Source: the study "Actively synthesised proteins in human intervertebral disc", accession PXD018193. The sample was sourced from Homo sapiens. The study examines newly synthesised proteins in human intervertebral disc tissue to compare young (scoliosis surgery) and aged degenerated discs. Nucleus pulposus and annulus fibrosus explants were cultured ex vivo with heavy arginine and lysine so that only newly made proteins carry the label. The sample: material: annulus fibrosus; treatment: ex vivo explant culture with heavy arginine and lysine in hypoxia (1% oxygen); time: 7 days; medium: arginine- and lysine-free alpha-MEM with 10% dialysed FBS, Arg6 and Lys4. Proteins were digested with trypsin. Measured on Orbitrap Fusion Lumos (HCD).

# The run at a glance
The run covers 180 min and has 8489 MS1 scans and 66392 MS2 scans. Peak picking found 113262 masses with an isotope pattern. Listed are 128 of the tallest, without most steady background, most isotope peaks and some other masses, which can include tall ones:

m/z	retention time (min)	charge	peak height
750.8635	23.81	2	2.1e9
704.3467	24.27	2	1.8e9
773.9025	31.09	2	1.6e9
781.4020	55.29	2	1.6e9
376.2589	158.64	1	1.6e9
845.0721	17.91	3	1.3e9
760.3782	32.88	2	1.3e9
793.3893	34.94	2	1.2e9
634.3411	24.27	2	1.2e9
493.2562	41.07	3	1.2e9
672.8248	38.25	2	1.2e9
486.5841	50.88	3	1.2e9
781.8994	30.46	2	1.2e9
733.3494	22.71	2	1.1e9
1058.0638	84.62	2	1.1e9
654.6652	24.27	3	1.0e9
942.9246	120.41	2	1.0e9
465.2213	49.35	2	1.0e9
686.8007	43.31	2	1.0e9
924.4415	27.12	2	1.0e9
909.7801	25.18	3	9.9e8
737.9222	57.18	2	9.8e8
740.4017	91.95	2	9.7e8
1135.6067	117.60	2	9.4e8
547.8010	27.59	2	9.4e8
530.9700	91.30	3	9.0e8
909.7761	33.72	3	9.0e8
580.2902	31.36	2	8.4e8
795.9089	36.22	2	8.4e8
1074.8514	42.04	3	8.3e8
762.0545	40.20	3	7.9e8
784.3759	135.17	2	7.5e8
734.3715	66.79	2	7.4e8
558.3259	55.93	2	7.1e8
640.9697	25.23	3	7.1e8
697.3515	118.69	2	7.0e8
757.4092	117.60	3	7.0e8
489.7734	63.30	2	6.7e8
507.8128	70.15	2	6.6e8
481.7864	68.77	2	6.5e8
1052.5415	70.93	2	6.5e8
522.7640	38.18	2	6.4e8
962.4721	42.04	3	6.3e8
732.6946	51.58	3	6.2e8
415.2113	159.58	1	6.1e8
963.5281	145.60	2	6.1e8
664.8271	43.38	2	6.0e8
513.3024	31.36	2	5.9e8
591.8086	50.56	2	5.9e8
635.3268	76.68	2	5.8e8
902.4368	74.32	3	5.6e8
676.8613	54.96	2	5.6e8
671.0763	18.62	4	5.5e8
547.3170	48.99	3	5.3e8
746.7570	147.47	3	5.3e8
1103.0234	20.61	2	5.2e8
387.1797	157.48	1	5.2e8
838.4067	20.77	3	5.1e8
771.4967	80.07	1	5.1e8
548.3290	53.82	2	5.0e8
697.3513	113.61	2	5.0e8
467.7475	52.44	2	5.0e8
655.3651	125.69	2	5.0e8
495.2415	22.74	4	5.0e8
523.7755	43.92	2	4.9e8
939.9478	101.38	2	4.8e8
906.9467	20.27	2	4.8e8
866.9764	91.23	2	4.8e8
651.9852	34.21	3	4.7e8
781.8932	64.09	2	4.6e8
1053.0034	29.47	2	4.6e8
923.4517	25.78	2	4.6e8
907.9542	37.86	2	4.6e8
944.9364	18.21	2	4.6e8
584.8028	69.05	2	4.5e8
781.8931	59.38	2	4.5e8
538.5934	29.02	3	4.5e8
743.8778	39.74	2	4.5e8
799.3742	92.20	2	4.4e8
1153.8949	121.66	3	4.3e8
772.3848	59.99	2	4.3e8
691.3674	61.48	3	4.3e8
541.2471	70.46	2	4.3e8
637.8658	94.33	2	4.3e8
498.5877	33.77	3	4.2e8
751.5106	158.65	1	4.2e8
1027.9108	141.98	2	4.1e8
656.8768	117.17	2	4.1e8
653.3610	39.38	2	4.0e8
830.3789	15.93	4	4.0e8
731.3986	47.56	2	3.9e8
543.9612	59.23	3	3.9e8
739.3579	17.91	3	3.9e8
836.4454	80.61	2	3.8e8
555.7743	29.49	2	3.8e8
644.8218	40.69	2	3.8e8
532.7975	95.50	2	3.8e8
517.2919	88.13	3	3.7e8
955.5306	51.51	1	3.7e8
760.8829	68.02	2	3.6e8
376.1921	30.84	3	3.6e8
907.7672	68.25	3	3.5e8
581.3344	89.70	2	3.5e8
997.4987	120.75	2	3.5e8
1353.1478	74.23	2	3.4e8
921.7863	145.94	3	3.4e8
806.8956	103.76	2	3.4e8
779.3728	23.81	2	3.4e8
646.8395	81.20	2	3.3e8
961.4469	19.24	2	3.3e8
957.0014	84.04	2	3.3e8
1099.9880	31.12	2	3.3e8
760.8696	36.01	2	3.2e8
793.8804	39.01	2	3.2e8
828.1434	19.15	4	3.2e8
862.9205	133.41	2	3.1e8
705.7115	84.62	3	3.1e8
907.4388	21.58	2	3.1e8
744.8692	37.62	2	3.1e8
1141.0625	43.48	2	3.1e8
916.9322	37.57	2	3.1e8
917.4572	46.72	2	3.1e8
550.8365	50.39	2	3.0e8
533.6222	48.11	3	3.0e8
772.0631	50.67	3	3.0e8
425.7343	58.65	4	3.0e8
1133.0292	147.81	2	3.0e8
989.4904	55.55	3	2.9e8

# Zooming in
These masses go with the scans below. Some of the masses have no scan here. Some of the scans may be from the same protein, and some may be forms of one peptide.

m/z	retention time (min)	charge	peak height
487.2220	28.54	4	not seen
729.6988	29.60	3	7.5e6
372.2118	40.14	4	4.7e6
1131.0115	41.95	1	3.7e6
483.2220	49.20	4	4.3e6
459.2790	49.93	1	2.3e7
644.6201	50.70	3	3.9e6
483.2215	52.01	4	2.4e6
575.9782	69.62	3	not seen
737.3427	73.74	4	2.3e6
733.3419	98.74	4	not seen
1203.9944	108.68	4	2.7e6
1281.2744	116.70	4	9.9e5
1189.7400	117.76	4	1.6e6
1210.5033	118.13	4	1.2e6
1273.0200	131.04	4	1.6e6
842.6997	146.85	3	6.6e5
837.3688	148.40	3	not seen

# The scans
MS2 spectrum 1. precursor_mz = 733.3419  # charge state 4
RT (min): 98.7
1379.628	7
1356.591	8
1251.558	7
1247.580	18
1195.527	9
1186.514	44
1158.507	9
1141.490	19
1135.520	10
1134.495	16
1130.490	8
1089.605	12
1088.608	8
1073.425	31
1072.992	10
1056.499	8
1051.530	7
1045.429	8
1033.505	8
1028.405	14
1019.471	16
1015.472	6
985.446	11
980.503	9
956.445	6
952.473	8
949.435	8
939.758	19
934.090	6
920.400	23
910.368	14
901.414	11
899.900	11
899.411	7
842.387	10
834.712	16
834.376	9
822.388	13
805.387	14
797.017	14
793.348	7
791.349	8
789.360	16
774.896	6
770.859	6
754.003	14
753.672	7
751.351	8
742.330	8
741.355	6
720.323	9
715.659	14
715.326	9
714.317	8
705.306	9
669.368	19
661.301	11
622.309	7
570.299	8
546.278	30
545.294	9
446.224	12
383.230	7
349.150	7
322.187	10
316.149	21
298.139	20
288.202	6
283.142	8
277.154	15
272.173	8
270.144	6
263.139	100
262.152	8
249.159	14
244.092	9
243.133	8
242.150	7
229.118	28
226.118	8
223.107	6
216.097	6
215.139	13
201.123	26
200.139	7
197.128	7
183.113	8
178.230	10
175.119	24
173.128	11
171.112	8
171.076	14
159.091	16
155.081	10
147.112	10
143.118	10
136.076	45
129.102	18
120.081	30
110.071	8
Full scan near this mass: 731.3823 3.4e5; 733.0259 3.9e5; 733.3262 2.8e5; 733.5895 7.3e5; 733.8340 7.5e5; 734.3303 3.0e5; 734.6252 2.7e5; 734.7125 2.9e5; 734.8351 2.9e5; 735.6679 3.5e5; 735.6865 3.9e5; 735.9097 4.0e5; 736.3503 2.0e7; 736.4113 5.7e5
Matched peaks: 175.12 -> y1+, 262.15 -> y2+, 546.28 -> y4+, 661.30 -> y5+, 789.36 -> y6+, 920.40 -> y7+, 1019.47 -> y8+, 1134.50 -> y9+, 1247.58 -> y10+, 1015.47 -> y16++, 1072.99 -> y17++, 715.66 -> y17+++, 1130.49 -> y18++, 754.00 -> y18+++, 797.02 -> y19+++, 1251.56 -> y20++, 834.71 -> y20+++, 939.76 -> y23+++, 229.12 -> b2+, 316.15 -> b3+, 901.41 -> b8+, 842.39 -> b14++, 956.45 -> b16++, 1135.52 -> b19++, 1186.51 -> y19-NH3++, 298.14 -> b3-H2O+, 201.12 -> a2+, 110.07 -> imm(H), 120.08 -> imm(F)
Leading candidate: IDSLLEN[Deamidated]DRQQ[Deamidated]THMLDVMQDHFSR (possible, 50%); alternatively IDSLLEN[Deamidated]DRQ[Deamidated]QTHMLDVMQDHFSR (possible, 45%)
The site of the modification is ambiguous.
From: Clusterin (CLU, P10909)

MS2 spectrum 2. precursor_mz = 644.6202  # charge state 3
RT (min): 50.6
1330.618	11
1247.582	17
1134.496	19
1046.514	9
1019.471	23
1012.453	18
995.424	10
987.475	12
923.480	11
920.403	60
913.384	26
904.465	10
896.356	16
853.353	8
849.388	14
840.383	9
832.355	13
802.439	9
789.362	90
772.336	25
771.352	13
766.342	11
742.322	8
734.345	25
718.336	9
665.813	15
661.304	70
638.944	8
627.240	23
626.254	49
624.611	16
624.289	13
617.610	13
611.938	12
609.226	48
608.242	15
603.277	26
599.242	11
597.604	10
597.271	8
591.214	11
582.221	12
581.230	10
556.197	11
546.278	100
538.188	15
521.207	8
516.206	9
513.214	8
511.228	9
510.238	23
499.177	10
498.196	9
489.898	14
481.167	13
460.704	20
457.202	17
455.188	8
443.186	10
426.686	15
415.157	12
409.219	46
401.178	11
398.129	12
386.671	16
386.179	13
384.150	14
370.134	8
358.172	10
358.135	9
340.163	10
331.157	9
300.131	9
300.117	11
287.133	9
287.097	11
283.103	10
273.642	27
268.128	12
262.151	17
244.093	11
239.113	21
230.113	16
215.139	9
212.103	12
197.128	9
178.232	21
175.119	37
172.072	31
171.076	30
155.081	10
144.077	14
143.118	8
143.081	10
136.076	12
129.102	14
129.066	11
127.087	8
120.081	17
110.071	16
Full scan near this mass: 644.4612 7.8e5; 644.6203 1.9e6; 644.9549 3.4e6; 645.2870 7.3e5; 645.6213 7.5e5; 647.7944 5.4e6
Matched peaks: 175.12 -> y1+, 262.15 -> y2+, 409.22 -> y3+, 546.28 -> y4+, 273.64 -> y4++, 661.30 -> y5+, 331.16 -> y5++, 789.36 -> y6+, 920.40 -> y7+, 460.70 -> y7++, 1019.47 -> y8+, 510.24 -> y8++, 1134.50 -> y9+, 1247.58 -> y10+, 624.29 -> y10++, 766.34 -> y12++, 511.23 -> y12+++, 172.07 -> b1+, 300.13 -> b2+, 401.18 -> b3+, 913.38 -> b7+, 1012.45 -> b8+, 771.35 -> y6-H2O+, 772.34 -> y6-NH3+, 386.18 -> y6-H2O++, 386.67 -> y6-NH3++, 1330.62 -> y11-CH4SO+, 734.35 -> y12-CH4SO++, 283.10 -> b2-NH3+, 384.15 -> b3-NH3+, 521.21 -> b4-NH3+, 849.39 -> b7-CH4SO+, 896.36 -> b7-NH3+, 995.42 -> b8-NH3+, 144.08 -> a1+, 638.94 -> parent-NH3+++, 212.10 -> QT-H2O internal, 230.11 -> QT internal, 239.11 -> TH internal, 244.09 -> QD internal, 513.21 -> HM[Oxidation]LD internal, 110.07 -> imm(H), 120.08 -> imm(F)
Leading candidate: [Carbamyl]-QQTHM[Oxidation]LDVMQDHFSR (likely, 75%); alternatively something else (unlikely, 25%)
From: Clusterin (CLU, P10909), if the peptide is right

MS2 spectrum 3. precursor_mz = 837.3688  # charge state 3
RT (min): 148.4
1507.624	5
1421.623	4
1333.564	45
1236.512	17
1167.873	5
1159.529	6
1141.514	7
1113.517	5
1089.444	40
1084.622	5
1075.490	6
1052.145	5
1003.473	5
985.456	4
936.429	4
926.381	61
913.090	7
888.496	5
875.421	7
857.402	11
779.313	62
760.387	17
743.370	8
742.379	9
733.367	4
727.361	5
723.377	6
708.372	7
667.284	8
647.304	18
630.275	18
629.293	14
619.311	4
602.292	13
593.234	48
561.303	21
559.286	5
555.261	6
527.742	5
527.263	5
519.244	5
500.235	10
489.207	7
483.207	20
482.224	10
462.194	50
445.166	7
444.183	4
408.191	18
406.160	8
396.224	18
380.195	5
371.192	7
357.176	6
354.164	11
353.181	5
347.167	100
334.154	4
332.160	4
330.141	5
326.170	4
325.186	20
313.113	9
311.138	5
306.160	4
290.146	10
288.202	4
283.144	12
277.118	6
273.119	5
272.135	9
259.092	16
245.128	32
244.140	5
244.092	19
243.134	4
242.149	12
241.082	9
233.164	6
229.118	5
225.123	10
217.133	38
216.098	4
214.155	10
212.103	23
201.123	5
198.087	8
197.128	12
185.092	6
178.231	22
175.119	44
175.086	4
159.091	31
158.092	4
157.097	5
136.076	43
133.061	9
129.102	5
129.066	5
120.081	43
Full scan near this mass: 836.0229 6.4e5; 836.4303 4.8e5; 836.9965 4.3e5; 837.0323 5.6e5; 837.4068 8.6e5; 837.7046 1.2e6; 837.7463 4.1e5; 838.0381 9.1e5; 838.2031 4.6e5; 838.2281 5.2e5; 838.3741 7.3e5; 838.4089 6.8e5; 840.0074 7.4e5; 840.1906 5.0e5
Matched peaks: 175.12 -> y1+, 290.15 -> y2+, 347.17 -> y3+, 462.19 -> y4+, 593.23 -> y5+, 779.31 -> y6+, 926.38 -> y7+, 1089.44 -> y8+, 1236.51 -> y9+, 1333.56 -> y10+, 667.28 -> y10++, 1507.62 -> y12+, 242.15 -> b2+, 371.19 -> b3+, 500.24 -> b4+, 647.30 -> b5+, 760.39 -> b6+, 875.42 -> b7+, 1003.47 -> b8+, 158.09 -> y1-NH3+, 272.14 -> y2-H2O+, 273.12 -> y2-NH3+, 330.14 -> y3-NH3+, 444.18 -> y4-H2O+, 445.17 -> y4-NH3+, 225.12 -> b2-NH3+, 353.18 -> b3-H2O+, 354.16 -> b3-NH3+, 482.22 -> b4-H2O+, 483.21 -> b4-NH3+, 629.29 -> b5-H2O+, 630.28 -> b5-NH3+, 742.38 -> b6-H2O+, 857.40 -> b7-H2O+, 985.46 -> b8-H2O+, 1159.53 -> b10-H2O+, 214.16 -> a2+, 619.31 -> a5+, 157.10 -> SP-CO internal, 185.09 -> SP internal, 198.09 -> QS-H2O internal, 201.12 -> LN[Deamidated]-CO internal, 216.10 -> QS internal, 217.13 -> PF-CO internal, 229.12 -> LN[Deamidated] internal, 241.08 -> EE-H2O internal, 243.13 -> LE internal, 244.09 -> N[Deamidated]Q internal, 245.13 -> PF internal, 259.09 -> EE internal, 277.12 -> EF internal, 283.14 -> FY-CO internal, 306.16 -> FW-CO internal, 311.14 -> FY internal, 332.16 -> SPF internal, 334.15 -> FW internal, 357.18 -> LN[Deamidated]Q internal, 406.16 -> EEF internal, 408.19 -> PFY internal, 519.24 -> LEEF internal, 555.26 -> PFYF internal, 120.08 -> imm(F), 136.08 -> imm(Y), 159.09 -> imm(W)
Leading candidate: QLEEFLN[Deamidated]QSSPFYFWMN[Deamidated]GDR (probable, 85%); alternatively QLEEFLNQ[Deamidated]SSPFYFWMN[Deamidated]GDR (unlikely, 15%)
The site of the modification is ambiguous.
From: Clusterin (CLU, P10909)

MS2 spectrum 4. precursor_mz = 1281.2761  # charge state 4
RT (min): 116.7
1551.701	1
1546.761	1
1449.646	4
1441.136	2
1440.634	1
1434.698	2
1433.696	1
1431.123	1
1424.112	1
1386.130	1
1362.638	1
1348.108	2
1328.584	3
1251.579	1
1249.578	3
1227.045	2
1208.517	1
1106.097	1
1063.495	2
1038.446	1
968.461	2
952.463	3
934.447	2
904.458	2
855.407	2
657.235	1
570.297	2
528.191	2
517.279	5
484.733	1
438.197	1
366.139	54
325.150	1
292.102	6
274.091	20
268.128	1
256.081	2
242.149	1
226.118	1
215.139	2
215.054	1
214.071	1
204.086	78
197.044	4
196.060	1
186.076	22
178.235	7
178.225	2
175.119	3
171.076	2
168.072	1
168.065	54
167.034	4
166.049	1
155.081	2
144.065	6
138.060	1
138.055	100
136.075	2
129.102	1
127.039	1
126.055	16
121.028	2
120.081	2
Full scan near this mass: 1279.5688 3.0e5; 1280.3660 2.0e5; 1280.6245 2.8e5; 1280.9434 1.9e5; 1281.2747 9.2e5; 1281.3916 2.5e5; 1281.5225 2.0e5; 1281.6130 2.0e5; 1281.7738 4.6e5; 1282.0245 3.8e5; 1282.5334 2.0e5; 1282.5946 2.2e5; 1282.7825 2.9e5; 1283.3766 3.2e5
Matched peaks: 517.28 -> y4+, 934.45 -> y7+, 1063.50 -> y8+, 1249.58 -> y9+, 1362.64 -> y10+, 1433.70 -> y11+, 1227.05 -> y20++, 129.10 -> y1-H2O+, 215.14 -> a2+, 138.06 -> HexNAc fragment, 144.07 -> HexNAc fragment, 168.07 -> HexNAc-2H2O, 186.08 -> HexNAc-H2O, 204.09 -> HexNAc, 366.14 -> HexHexNAc, 528.19 -> Hex2HexNAc, 1348.11 -> Y0++, 1449.65 -> Y1++, 155.08 -> PG internal, 1434.70 -> y11+ isotope
Leading candidate: ELPGVC[Carbamidomethyl]NETMMALWEEC[Carbamidomethyl]KPC[Carbamidomethyl]LK carrying about 2426 Da of N-glycan of unsettled composition, taking the precursor as the M+1 isotope peak (probable, 90%)
From: Clusterin (CLU, P10909)

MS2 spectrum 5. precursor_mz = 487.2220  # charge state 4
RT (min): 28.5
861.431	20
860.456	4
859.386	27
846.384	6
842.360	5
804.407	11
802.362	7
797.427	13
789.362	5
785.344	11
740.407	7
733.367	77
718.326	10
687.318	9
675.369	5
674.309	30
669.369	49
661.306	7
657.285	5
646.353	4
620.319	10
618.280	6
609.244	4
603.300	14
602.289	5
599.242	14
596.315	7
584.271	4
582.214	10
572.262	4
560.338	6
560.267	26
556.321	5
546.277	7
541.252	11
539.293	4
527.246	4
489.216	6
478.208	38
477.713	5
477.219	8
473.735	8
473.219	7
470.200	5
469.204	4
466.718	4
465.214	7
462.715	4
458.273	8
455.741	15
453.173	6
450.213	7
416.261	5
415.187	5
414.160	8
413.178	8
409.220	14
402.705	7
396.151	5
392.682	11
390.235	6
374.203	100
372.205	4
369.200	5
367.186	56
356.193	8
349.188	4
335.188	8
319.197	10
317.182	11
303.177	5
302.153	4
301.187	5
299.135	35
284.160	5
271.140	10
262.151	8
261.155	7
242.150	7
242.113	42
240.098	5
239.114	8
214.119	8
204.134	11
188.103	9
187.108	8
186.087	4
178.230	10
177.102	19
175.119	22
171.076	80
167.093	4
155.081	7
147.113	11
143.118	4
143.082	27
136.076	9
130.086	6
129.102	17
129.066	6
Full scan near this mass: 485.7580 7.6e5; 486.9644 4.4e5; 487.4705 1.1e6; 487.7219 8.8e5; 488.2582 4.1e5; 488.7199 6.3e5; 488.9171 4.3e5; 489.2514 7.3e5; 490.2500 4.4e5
Matched peaks: 175.12 -> y1+, 262.15 -> y2+, 409.22 -> y3+, 603.30 -> y4+, 302.15 -> y4++, 718.33 -> y5+, 846.38 -> y6+, 489.22 -> y7++, 415.19 -> y6-NH3++, 239.11 -> b2-H2O+, 240.10 -> b2-NH3+, 477.22 -> b4-H2O+, 478.21 -> b4-NH3+
Leading candidate: QQTHM[Oxidation]LDVMQDH[Carbamidomethyl]FSR (unlikely, 20%); alternatively QQTHMLDVM[Oxidation]QDH[Carbamidomethyl]FSR (unlikely, 20%); alternatively something else (possible, 60%)
The site of the modification is ambiguous.
From: Clusterin (CLU, P10909), if the peptide is right

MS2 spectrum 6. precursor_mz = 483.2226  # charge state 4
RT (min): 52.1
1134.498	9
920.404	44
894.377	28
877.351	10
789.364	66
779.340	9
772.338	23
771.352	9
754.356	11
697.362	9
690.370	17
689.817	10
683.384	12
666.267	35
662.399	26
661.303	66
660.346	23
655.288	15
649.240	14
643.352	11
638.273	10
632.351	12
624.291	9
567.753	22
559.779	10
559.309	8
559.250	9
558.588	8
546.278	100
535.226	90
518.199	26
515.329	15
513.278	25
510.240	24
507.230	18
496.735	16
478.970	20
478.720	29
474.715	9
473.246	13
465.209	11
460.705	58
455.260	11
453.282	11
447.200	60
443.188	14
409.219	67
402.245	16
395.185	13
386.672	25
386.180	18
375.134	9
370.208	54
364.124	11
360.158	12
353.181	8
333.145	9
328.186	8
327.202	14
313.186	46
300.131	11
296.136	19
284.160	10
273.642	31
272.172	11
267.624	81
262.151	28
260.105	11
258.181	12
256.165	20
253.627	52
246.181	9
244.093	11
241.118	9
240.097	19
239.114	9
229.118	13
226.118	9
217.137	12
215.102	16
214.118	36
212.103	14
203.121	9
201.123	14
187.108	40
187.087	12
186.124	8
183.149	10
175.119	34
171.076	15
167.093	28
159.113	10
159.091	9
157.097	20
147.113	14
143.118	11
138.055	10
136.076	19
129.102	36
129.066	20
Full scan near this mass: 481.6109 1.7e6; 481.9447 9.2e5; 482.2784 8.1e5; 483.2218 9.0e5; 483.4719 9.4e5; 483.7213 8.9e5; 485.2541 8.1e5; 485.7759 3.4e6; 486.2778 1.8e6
Matched peaks: 175.12 -> y1+, 262.15 -> y2+, 409.22 -> y3+, 546.28 -> y4+, 273.64 -> y4++, 661.30 -> y5+, 789.36 -> y6+, 395.19 -> y6++, 920.40 -> y7+, 460.71 -> y7++, 510.24 -> y8++, 1134.50 -> y9+, 567.75 -> y9++, 624.29 -> y10++, 689.82 -> y11++, 558.59 -> y13+++, 771.35 -> y6-H2O+, 772.34 -> y6-NH3+, 386.18 -> y6-H2O++, 386.67 -> y6-NH3++, 239.11 -> b2-H2O+, 240.10 -> b2-NH3+, 535.23 -> b4-NH3+, 267.62 -> b4-H2O++, 666.27 -> b5-NH3+, 333.15 -> b5-H2O++, 894.38 -> b7-NH3+, 447.20 -> b7-H2O++, 496.74 -> b8-H2O++, 478.72 -> parent-H2O++++, 478.97 -> parent-NH3++++, 187.11 -> DV-CO internal, 201.12 -> LD-CO internal, 215.10 -> DV internal, 229.12 -> LD internal, 244.09 -> QD internal, 260.11 -> MQ internal, 296.14 -> TH[Carbamidomethyl] internal, 328.19 -> LDV internal, 360.16 -> MLD internal, 375.13 -> MQD internal
Leading candidate: QQTH[Carbamidomethyl]MLDVMQDHFSR (likely, 70%); alternatively something else (unlikely, 30%)
From: Clusterin (CLU, P10909), if the peptide is right

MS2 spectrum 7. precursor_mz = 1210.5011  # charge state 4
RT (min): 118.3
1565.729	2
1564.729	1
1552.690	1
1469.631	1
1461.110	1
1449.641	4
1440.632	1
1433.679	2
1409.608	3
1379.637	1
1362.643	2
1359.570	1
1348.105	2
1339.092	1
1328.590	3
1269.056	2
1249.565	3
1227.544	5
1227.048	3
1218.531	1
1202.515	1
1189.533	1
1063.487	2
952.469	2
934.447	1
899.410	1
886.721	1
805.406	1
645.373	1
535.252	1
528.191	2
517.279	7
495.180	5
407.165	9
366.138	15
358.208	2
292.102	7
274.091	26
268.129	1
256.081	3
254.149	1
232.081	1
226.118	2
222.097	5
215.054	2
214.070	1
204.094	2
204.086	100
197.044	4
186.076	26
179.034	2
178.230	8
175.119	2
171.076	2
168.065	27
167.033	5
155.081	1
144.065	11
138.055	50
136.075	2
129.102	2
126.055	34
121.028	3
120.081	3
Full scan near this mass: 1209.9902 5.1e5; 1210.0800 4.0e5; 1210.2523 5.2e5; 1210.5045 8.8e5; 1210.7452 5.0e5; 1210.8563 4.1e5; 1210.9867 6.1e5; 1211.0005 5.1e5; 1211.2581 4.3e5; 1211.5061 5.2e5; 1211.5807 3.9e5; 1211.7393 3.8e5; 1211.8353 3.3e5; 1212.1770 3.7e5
Matched peaks: 517.28 -> y4+, 645.37 -> y5+, 805.41 -> y6+, 934.45 -> y7+, 1063.49 -> y8+, 1249.57 -> y9+, 1362.64 -> y10+, 1433.68 -> y11+, 1564.73 -> y12+, 1227.05 -> y20++, 129.10 -> y1-H2O+, 138.06 -> HexNAc fragment, 144.07 -> HexNAc fragment, 168.07 -> HexNAc-2H2O, 186.08 -> HexNAc-H2O, 204.09 -> HexNAc, 366.14 -> HexHexNAc, 528.19 -> Hex2HexNAc, 1348.11 -> Y0++, 1449.64 -> Y1++, 155.08 -> PG internal, 254.15 -> PGV internal, 1227.54 -> y20++ isotope, 1565.73 -> y12+ isotope
Leading candidate: ELPGVC[Carbamidomethyl]NETMMALWEEC[Carbamidomethyl]KPC[Carbamidomethyl]LK plus an N-glycan near 2143 Da; its composition is open, taking the precursor as the M+1 isotope peak (probable, 90%)
From: Clusterin (CLU, P10909)

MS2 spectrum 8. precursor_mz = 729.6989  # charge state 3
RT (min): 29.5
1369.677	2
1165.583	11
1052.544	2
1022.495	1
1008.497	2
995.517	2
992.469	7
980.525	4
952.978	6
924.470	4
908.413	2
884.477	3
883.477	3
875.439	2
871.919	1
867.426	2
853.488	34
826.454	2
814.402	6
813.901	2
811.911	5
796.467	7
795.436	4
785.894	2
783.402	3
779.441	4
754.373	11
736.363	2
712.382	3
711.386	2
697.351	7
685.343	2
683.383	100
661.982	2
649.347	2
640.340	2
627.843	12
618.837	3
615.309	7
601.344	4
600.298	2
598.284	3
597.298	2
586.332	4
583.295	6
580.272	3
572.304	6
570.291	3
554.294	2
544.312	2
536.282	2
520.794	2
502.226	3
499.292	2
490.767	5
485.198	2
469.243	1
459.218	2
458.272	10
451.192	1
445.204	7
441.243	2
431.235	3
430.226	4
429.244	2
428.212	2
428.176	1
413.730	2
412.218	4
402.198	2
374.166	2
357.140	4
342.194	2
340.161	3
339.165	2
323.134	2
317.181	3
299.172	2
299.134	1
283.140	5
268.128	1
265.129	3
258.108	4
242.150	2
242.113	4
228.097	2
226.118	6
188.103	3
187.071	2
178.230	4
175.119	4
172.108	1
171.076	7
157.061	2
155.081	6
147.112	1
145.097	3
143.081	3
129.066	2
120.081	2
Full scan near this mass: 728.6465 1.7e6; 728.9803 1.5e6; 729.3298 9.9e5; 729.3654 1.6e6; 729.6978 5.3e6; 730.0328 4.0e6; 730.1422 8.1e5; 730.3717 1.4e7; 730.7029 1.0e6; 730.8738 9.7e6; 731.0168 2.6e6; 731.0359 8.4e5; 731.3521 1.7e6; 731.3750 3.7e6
Matched peaks: 147.11 -> y1+, 317.18 -> y3+, 430.23 -> y4+, 600.30 -> y6+, 697.35 -> y7+, 754.37 -> y8+, 995.52 -> y10+, 1052.54 -> y11+, 1165.58 -> y12+, 583.30 -> y12++, 1369.68 -> y14+, 685.34 -> y14++, 783.40 -> y16++, 811.91 -> y17++, 924.47 -> y19++, 952.98 -> y20++, 155.08 -> b2+, 283.14 -> b3+, 340.16 -> b4+, 875.44 -> b10+, 1022.50 -> b11+, 299.17 -> y3-H2O+, 412.22 -> y4-H2O+, 867.43 -> y18-NH3++, 1008.50 -> y21-NH3++, 265.13 -> b3-H2O+, 323.13 -> b4-NH3+, 268.13 -> GPP[Oxidation] internal, 469.24 -> P[Oxidation]GP[Oxidation]KG internal, 536.28 -> PQGPVG internal, 120.08 -> imm(F)
Leading candidate: GPQGPQGPVGFP[Oxidation]GP[Oxidation]KGPP[Oxidation]GP[Oxidation]P[Oxidation]GK (likely, 75%); alternatively something else (unlikely, 25%)
From: Collagen alpha-1(XI) chain (COL11A1, P12107), if the peptide is right

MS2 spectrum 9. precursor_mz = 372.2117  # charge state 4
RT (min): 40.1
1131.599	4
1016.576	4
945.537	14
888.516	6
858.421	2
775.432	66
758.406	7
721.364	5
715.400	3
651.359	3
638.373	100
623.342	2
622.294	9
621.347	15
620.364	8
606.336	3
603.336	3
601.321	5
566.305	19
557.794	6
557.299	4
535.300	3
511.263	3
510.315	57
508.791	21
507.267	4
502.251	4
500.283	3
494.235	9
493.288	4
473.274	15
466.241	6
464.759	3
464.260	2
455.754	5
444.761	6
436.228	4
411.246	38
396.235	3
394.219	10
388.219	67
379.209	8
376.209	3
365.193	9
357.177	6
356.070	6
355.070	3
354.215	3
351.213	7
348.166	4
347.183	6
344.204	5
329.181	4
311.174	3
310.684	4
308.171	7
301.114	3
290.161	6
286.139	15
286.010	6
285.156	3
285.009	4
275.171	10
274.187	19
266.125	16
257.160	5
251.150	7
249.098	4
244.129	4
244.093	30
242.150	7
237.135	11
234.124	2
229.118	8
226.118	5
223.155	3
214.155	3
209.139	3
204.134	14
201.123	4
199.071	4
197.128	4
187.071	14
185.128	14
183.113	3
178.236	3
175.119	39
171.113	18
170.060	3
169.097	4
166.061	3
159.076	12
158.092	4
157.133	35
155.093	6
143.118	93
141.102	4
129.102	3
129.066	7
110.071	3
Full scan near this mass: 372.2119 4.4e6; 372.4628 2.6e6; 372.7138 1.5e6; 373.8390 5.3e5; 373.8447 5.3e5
Matched peaks: nothing assigned
Leading candidate: not identified

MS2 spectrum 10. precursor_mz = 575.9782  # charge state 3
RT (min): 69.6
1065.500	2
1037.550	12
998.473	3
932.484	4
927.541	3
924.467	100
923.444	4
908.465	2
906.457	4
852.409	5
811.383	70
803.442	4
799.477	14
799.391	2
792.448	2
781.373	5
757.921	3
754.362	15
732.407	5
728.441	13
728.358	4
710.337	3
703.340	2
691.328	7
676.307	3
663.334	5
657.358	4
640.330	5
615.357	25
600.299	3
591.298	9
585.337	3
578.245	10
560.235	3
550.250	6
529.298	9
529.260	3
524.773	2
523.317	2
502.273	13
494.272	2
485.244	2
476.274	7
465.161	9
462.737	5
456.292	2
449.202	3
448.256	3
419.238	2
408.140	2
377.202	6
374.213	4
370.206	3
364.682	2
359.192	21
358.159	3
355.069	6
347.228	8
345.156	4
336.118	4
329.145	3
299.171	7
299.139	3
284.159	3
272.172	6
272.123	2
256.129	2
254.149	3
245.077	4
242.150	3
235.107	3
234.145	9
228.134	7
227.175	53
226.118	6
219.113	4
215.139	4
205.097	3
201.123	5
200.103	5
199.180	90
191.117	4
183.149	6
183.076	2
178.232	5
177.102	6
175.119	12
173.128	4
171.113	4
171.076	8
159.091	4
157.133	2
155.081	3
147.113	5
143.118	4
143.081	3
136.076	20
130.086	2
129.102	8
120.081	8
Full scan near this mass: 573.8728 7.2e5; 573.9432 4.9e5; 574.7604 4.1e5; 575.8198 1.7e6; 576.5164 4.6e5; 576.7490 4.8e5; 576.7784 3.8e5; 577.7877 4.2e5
Matched peaks: 175.12 -> y1+, 374.21 -> y3+, 502.27 -> y4+, 615.36 -> y5+, 728.44 -> y6+, 799.48 -> y7+, 927.54 -> y8+, 201.12 -> b2+, 529.26 -> b5+, 600.30 -> b6+, 728.36 -> b7+, 799.39 -> b8+, 485.24 -> y4-NH3+, 254.15 -> b3-H2O+, 173.13 -> a2+
Leading candidate: ISAQEAQAQAILQQAR (probable, 90%)
From: Collagen alpha-1(XI) chain (COL11A1, P12107)

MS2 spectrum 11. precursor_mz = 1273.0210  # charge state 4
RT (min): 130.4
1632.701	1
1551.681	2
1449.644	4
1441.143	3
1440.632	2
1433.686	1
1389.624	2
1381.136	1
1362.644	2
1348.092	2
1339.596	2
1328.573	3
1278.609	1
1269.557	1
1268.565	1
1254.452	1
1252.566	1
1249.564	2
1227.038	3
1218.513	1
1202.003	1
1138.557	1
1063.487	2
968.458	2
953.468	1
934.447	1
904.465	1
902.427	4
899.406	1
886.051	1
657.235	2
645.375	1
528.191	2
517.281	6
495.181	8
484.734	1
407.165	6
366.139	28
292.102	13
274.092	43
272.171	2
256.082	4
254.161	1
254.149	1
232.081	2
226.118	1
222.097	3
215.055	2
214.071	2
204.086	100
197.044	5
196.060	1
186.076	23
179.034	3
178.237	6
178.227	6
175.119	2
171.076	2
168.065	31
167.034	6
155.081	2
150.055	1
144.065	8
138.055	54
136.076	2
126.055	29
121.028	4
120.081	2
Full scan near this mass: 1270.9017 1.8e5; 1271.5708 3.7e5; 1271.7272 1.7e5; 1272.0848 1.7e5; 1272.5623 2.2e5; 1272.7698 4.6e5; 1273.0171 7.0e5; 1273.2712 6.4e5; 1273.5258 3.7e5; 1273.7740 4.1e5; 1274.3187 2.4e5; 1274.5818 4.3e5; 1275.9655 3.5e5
Matched peaks: 517.28 -> y4+, 645.38 -> y5+, 934.45 -> y7+, 1063.49 -> y8+, 1249.56 -> y9+, 1362.64 -> y10+, 1433.69 -> y11+, 1227.04 -> y20++, 899.41 -> b8+, 1632.70 -> b14+, 1218.51 -> b20++, 138.06 -> HexNAc fragment, 144.07 -> HexNAc fragment, 168.07 -> HexNAc-2H2O, 186.08 -> HexNAc-H2O, 204.09 -> HexNAc, 366.14 -> HexHexNAc, 528.19 -> Hex2HexNAc, 1348.09 -> Y0++, 1449.64 -> Y1++, 155.08 -> PG internal, 254.15 -> PGV internal
Leading candidate: ELPGVC[Carbamidomethyl]NETMMALWEEC[Carbamidomethyl]KPC[Carbamidomethyl]LK plus an N-glycan near 2394 Da; its composition is open (probable, 90%)
From: Clusterin (CLU, P10909)

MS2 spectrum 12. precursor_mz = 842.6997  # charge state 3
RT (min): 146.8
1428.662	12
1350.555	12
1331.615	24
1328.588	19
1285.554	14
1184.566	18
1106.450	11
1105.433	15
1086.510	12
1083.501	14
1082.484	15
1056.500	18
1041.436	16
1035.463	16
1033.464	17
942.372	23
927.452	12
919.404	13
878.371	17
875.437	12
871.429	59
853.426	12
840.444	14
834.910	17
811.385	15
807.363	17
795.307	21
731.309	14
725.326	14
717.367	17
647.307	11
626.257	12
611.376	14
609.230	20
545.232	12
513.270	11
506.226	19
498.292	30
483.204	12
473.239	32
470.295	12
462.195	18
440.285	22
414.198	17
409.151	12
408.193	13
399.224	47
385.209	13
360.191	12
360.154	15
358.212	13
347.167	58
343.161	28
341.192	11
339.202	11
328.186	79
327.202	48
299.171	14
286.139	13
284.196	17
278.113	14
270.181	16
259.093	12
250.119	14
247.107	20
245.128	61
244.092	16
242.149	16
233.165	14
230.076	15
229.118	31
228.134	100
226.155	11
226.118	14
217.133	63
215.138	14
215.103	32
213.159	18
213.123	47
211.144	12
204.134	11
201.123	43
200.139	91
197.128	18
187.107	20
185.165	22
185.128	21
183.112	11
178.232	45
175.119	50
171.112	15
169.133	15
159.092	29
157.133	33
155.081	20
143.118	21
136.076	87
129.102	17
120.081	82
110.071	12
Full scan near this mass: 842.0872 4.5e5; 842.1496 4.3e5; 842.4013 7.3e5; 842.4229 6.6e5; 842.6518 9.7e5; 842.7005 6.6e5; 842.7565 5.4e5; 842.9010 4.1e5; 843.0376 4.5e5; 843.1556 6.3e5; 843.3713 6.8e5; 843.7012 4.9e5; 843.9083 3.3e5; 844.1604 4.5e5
Relative to scan 3, this peptide measures about 15.99 Da heavier. Recurring here: that scan's b2+, b5+, y1+, y3+ and y4+. Shifted by that mass: scan 3's y5+ to 609.23, y6+ to 795.31, y7+ to 942.37, y8+ to 1105.43.
Matched peaks: 175.12 -> y1+, 347.17 -> y3+, 462.20 -> y4+, 609.23 -> y5+, 795.31 -> y6+, 942.37 -> y7+, 1105.43 -> y8+, 242.15 -> b2+, 647.31 -> b5+, 545.23 -> y5-CH4SO+, 731.31 -> y6-CH4SO+, 1041.44 -> y8-CH4SO+, 1285.55 -> y10-CH4SO+, 483.20 -> b4-NH3+, 120.08 -> imm(F), 136.08 -> imm(Y), 159.09 -> imm(W)
Leading candidate: QLEEFLN[Deamidated]QSSPFYFWM[Oxidation]N[Deamidated]GDR (possible, 60%); alternatively QLEEFLNQ[Deamidated]SSPFYFWM[Oxidation]N[Deamidated]GDR (unlikely, 20%); alternatively something else (unlikely, 20%)
The site of the modification is ambiguous.
From: Clusterin (CLU, P10909), if the peptide is right

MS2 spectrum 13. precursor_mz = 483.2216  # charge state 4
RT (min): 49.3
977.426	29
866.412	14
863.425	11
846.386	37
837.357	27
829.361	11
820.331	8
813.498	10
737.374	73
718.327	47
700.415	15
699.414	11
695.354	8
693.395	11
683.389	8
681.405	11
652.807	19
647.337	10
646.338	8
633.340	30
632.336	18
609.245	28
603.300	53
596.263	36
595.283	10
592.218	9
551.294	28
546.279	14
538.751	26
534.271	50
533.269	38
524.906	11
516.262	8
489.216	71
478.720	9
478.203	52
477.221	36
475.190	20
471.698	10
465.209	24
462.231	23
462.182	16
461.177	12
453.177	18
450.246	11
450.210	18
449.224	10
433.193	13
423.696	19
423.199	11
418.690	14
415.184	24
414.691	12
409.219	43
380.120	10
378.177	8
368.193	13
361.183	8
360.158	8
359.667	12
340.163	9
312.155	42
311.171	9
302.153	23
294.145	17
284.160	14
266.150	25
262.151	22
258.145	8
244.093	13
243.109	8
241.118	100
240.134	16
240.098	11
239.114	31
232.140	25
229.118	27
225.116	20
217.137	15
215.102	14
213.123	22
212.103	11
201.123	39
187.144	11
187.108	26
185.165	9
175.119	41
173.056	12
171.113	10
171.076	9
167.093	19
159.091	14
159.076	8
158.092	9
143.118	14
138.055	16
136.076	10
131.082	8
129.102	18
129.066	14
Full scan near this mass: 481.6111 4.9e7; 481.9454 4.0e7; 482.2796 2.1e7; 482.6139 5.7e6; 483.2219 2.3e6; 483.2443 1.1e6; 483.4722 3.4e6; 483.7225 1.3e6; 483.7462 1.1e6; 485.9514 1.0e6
Matched peaks: 175.12 -> y1+, 262.15 -> y2+, 409.22 -> y3+, 603.30 -> y4+, 302.15 -> y4++, 718.33 -> y5+, 359.67 -> y5++, 846.39 -> y6+, 423.70 -> y6++, 977.43 -> y7+, 489.22 -> y7++, 538.75 -> y8++, 596.26 -> y9++, 652.81 -> y10++, 524.91 -> y12+++, 158.09 -> y1-NH3+, 829.36 -> y6-NH3+, 414.69 -> y6-H2O++, 415.18 -> y6-NH3++, 239.11 -> b2-H2O+, 240.10 -> b2-NH3+, 340.16 -> b3-H2O+, 478.20 -> b4-NH3+, 609.25 -> b5-NH3+, 837.36 -> b7-NH3+, 418.69 -> b7-H2O++, 478.72 -> parent-H2O++++, 360.16 -> MLD internal
Leading candidate: QQTHMLDVMQDH[Carbamidomethyl]FSR (probable, 90%)
From: Clusterin (CLU, P10909)

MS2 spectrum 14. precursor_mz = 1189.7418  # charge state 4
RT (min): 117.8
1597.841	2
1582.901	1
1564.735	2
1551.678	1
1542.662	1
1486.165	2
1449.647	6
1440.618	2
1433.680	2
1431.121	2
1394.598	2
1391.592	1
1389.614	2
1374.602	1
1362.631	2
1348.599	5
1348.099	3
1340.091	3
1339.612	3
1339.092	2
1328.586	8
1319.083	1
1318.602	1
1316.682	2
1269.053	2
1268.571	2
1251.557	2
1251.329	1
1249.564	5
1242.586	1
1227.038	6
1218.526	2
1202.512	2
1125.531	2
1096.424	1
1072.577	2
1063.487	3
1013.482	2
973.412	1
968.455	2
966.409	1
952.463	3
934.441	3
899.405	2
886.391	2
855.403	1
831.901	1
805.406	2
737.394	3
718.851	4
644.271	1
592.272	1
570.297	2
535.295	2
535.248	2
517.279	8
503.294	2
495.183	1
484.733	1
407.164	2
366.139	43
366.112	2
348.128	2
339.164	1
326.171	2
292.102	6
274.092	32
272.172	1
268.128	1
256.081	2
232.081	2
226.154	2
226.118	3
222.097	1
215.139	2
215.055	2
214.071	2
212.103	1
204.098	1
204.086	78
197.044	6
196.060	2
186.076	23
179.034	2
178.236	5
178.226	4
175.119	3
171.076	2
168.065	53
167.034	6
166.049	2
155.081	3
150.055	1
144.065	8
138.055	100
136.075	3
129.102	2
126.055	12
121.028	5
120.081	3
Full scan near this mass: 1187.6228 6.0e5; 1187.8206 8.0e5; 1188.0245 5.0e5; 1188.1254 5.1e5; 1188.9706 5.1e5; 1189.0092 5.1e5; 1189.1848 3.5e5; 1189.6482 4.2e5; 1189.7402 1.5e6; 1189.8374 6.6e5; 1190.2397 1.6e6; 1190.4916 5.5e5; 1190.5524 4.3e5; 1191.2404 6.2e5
Matched peaks: 517.28 -> y4+, 805.41 -> y6+, 934.44 -> y7+, 1063.49 -> y8+, 1249.56 -> y9+, 1362.63 -> y10+, 1433.68 -> y11+, 1564.74 -> y12+, 1227.04 -> y20++, 899.41 -> b8+, 1218.53 -> b20++, 129.10 -> y1-H2O+, 215.14 -> a2+, 138.06 -> HexNAc fragment, 144.07 -> HexNAc fragment, 168.07 -> HexNAc-2H2O, 186.08 -> HexNAc-H2O, 204.09 -> HexNAc, 366.14 -> HexHexNAc, 1348.10 -> Y0++, 1449.65 -> Y1++, 155.08 -> PG internal, 226.15 -> KP internal, 1348.60 -> Y0++ isotope
Leading candidate: ELPGVC[Carbamidomethyl]NETMMALWEEC[Carbamidomethyl]KPC[Carbamidomethyl]LK carrying about 2061 Da of N-glycan of unsettled composition (probable, 90%)
From: Clusterin (CLU, P10909)

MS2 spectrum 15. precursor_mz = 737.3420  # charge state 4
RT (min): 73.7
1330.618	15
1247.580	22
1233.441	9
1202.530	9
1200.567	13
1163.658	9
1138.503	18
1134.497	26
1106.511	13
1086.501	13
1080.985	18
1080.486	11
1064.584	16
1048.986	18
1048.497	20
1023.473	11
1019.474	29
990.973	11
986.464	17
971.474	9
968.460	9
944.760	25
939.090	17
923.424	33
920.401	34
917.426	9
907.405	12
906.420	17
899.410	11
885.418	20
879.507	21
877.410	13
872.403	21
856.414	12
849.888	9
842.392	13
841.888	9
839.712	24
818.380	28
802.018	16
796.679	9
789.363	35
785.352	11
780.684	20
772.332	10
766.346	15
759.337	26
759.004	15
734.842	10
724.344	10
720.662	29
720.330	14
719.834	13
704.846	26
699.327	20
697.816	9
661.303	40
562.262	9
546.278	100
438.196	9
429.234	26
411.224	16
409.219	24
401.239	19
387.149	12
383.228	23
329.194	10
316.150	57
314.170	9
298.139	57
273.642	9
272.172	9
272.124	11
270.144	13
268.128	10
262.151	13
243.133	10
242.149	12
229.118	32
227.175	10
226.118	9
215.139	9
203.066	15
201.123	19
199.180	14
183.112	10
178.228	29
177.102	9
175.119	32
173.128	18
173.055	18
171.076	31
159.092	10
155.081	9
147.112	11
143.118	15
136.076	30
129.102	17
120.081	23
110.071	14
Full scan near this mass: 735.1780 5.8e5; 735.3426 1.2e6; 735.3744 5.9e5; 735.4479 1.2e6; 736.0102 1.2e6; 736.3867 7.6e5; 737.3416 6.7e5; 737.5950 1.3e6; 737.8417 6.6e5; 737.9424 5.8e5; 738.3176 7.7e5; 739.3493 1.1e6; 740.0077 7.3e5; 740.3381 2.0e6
Matched peaks: 175.12 -> y1+, 262.15 -> y2+, 409.22 -> y3+, 546.28 -> y4+, 273.64 -> y4++, 661.30 -> y5+, 789.36 -> y6+, 920.40 -> y7+, 1019.47 -> y8+, 1134.50 -> y9+, 1247.58 -> y10+, 697.82 -> y11++, 766.35 -> y12++, 1080.49 -> y17++, 720.66 -> y17+++, 759.00 -> y18+++, 1202.53 -> y19++, 802.02 -> y19+++, 839.71 -> y20+++, 877.41 -> y21+++, 944.76 -> y23+++, 229.12 -> b2+, 316.15 -> b3+, 429.23 -> b4+, 849.89 -> b14++, 772.33 -> y6-NH3+, 1330.62 -> y11-CH4SO+, 298.14 -> b3-H2O+, 411.22 -> b4-H2O+, 699.33 -> b12-NH3++, 201.12 -> a2+, 401.24 -> a4+, 199.18 -> LL-CO internal, 203.07 -> DS internal, 215.14 -> LE-CO internal, 227.18 -> LL internal, 243.13 -> LE internal, 110.07 -> imm(H), 120.08 -> imm(F), 759.34 -> y18+++ isotope, 1080.99 -> y17++ isotope
Leading candidate: IDSLLEN[Deamidated]DRQQTHM[Oxidation]LDVMQDHFSR isolated at M+1 (likely, 70%); alternatively IDSLLENDRQ[Deamidated]QTHM[Oxidation]LDVMQDHFSR isolated at M+1 (unlikely, 20%)
From: Clusterin (CLU, P10909)

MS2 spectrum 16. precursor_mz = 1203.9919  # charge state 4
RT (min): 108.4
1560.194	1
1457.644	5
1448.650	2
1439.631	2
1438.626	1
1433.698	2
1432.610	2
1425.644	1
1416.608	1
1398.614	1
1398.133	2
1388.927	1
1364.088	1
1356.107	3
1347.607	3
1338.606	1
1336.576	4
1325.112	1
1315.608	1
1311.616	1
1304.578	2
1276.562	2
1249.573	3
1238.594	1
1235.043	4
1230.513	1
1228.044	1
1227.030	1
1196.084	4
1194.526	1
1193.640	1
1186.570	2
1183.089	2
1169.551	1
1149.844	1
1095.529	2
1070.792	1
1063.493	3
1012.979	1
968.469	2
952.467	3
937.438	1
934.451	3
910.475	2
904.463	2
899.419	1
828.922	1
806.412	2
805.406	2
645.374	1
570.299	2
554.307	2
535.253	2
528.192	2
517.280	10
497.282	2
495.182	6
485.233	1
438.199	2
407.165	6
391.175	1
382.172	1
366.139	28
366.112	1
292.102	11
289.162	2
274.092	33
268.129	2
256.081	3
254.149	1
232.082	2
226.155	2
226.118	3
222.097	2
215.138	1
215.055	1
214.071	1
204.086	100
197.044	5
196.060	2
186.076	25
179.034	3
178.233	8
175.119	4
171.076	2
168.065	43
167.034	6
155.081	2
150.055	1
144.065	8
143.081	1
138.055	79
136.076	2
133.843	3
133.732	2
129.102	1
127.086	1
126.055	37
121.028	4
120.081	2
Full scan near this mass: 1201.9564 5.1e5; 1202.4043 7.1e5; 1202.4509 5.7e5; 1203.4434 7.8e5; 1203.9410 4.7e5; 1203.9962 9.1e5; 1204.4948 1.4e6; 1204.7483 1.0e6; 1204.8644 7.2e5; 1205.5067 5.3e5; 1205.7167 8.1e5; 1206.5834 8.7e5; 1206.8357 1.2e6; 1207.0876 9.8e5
Matched peaks: 517.28 -> y4+, 645.37 -> y5+, 805.41 -> y6+, 934.45 -> y7+, 1063.49 -> y8+, 1249.57 -> y9+, 1433.70 -> y11+, 1235.04 -> y20++, 129.10 -> y1-H2O+, 215.14 -> a2+, 138.06 -> HexNAc fragment, 144.07 -> HexNAc fragment, 168.07 -> HexNAc-2H2O, 186.08 -> HexNAc-H2O, 204.09 -> HexNAc, 366.14 -> HexHexNAc, 528.19 -> Hex2HexNAc, 1356.11 -> Y0++, 1457.64 -> Y1++, 127.09 -> PG-CO internal, 155.08 -> PG internal, 226.16 -> KP internal, 254.15 -> PGV internal, 806.41 -> y6+ isotope
Leading candidate: ELPGVC[Carbamidomethyl]NETMM[Oxidation]ALWEEC[Carbamidomethyl]KPC[Carbamidomethyl]LK carrying about 2102 Da of N-glycan of unsettled composition (probable, 90%)
From: Clusterin (CLU, P10909)

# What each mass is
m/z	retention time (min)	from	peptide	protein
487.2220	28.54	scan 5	QQTHM[Oxidation]LDVMQDH[Carbamidomethyl]FSR (only a guess)	CLU, if the peptide is right
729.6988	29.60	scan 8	GPQGPQGPVGFP[Oxidation]GP[Oxidation]KGPP[Oxidation]GP[Oxidation]P[Oxidation]GK (uncertain)	COL11A1, if the peptide is right
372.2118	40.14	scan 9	unknown	-
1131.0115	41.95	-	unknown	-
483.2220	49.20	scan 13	QQTHMLDVMQDH[Carbamidomethyl]FSR	CLU
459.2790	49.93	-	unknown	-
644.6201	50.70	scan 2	[Carbamyl]-QQTHM[Oxidation]LDVMQDHFSR (uncertain)	CLU, if the peptide is right
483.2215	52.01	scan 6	QQTH[Carbamidomethyl]MLDVMQDHFSR (uncertain)	CLU, if the peptide is right
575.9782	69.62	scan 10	ISAQEAQAQAILQQAR	COL11A1
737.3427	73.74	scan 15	IDSLLEN[Deamidated]DRQQTHM[Oxidation]LDVMQDHFSR isolated at M+1 (uncertain)	CLU
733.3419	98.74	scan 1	IDSLLEN[Deamidated]DRQQ[Deamidated]THMLDVMQDHFSR (site uncertain)	CLU
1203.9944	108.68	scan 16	ELPGVC[Carbamidomethyl]NETMM[Oxidation]ALWEEC[Carbamidomethyl]KPC[Carbamidomethyl]LK with an N-glycan of about 2102 Da, composition not settled	CLU
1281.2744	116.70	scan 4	ELPGVC[Carbamidomethyl]NETMMALWEEC[Carbamidomethyl]KPC[Carbamidomethyl]LK plus an N-glycan near 2426 Da; its composition is open, taking the precursor as the M+1 isotope peak	CLU
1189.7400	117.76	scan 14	ELPGVC[Carbamidomethyl]NETMMALWEEC[Carbamidomethyl]KPC[Carbamidomethyl]LK, glycosylated (about 2061 Da of glycan, composition uncertain)	CLU
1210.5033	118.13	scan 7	ELPGVC[Carbamidomethyl]NETMMALWEEC[Carbamidomethyl]KPC[Carbamidomethyl]LK with an N-glycan of about 2143 Da, composition not settled, taking the precursor as the M+1 isotope peak	CLU
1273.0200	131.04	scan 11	ELPGVC[Carbamidomethyl]NETMMALWEEC[Carbamidomethyl]KPC[Carbamidomethyl]LK plus an N-glycan near 2394 Da; its composition is open	CLU
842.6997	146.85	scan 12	QLEEFLN[Deamidated]QSSPFYFWM[Oxidation]N[Deamidated]GDR (uncertain)	CLU, if the peptide is right
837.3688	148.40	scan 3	QLEEFLN[Deamidated]QSSPFYFWMN[Deamidated]GDR (site uncertain)	CLU

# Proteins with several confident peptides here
- Scans 1, 3, 4, 7, 11, 13, 14, 15 and 16: 4 peptides of Clusterin (CLU, P10909). These scans cover residues 97-118 and 139-182 of its 449 residues. Scans 2, 5, 6 and 12 may belong here too.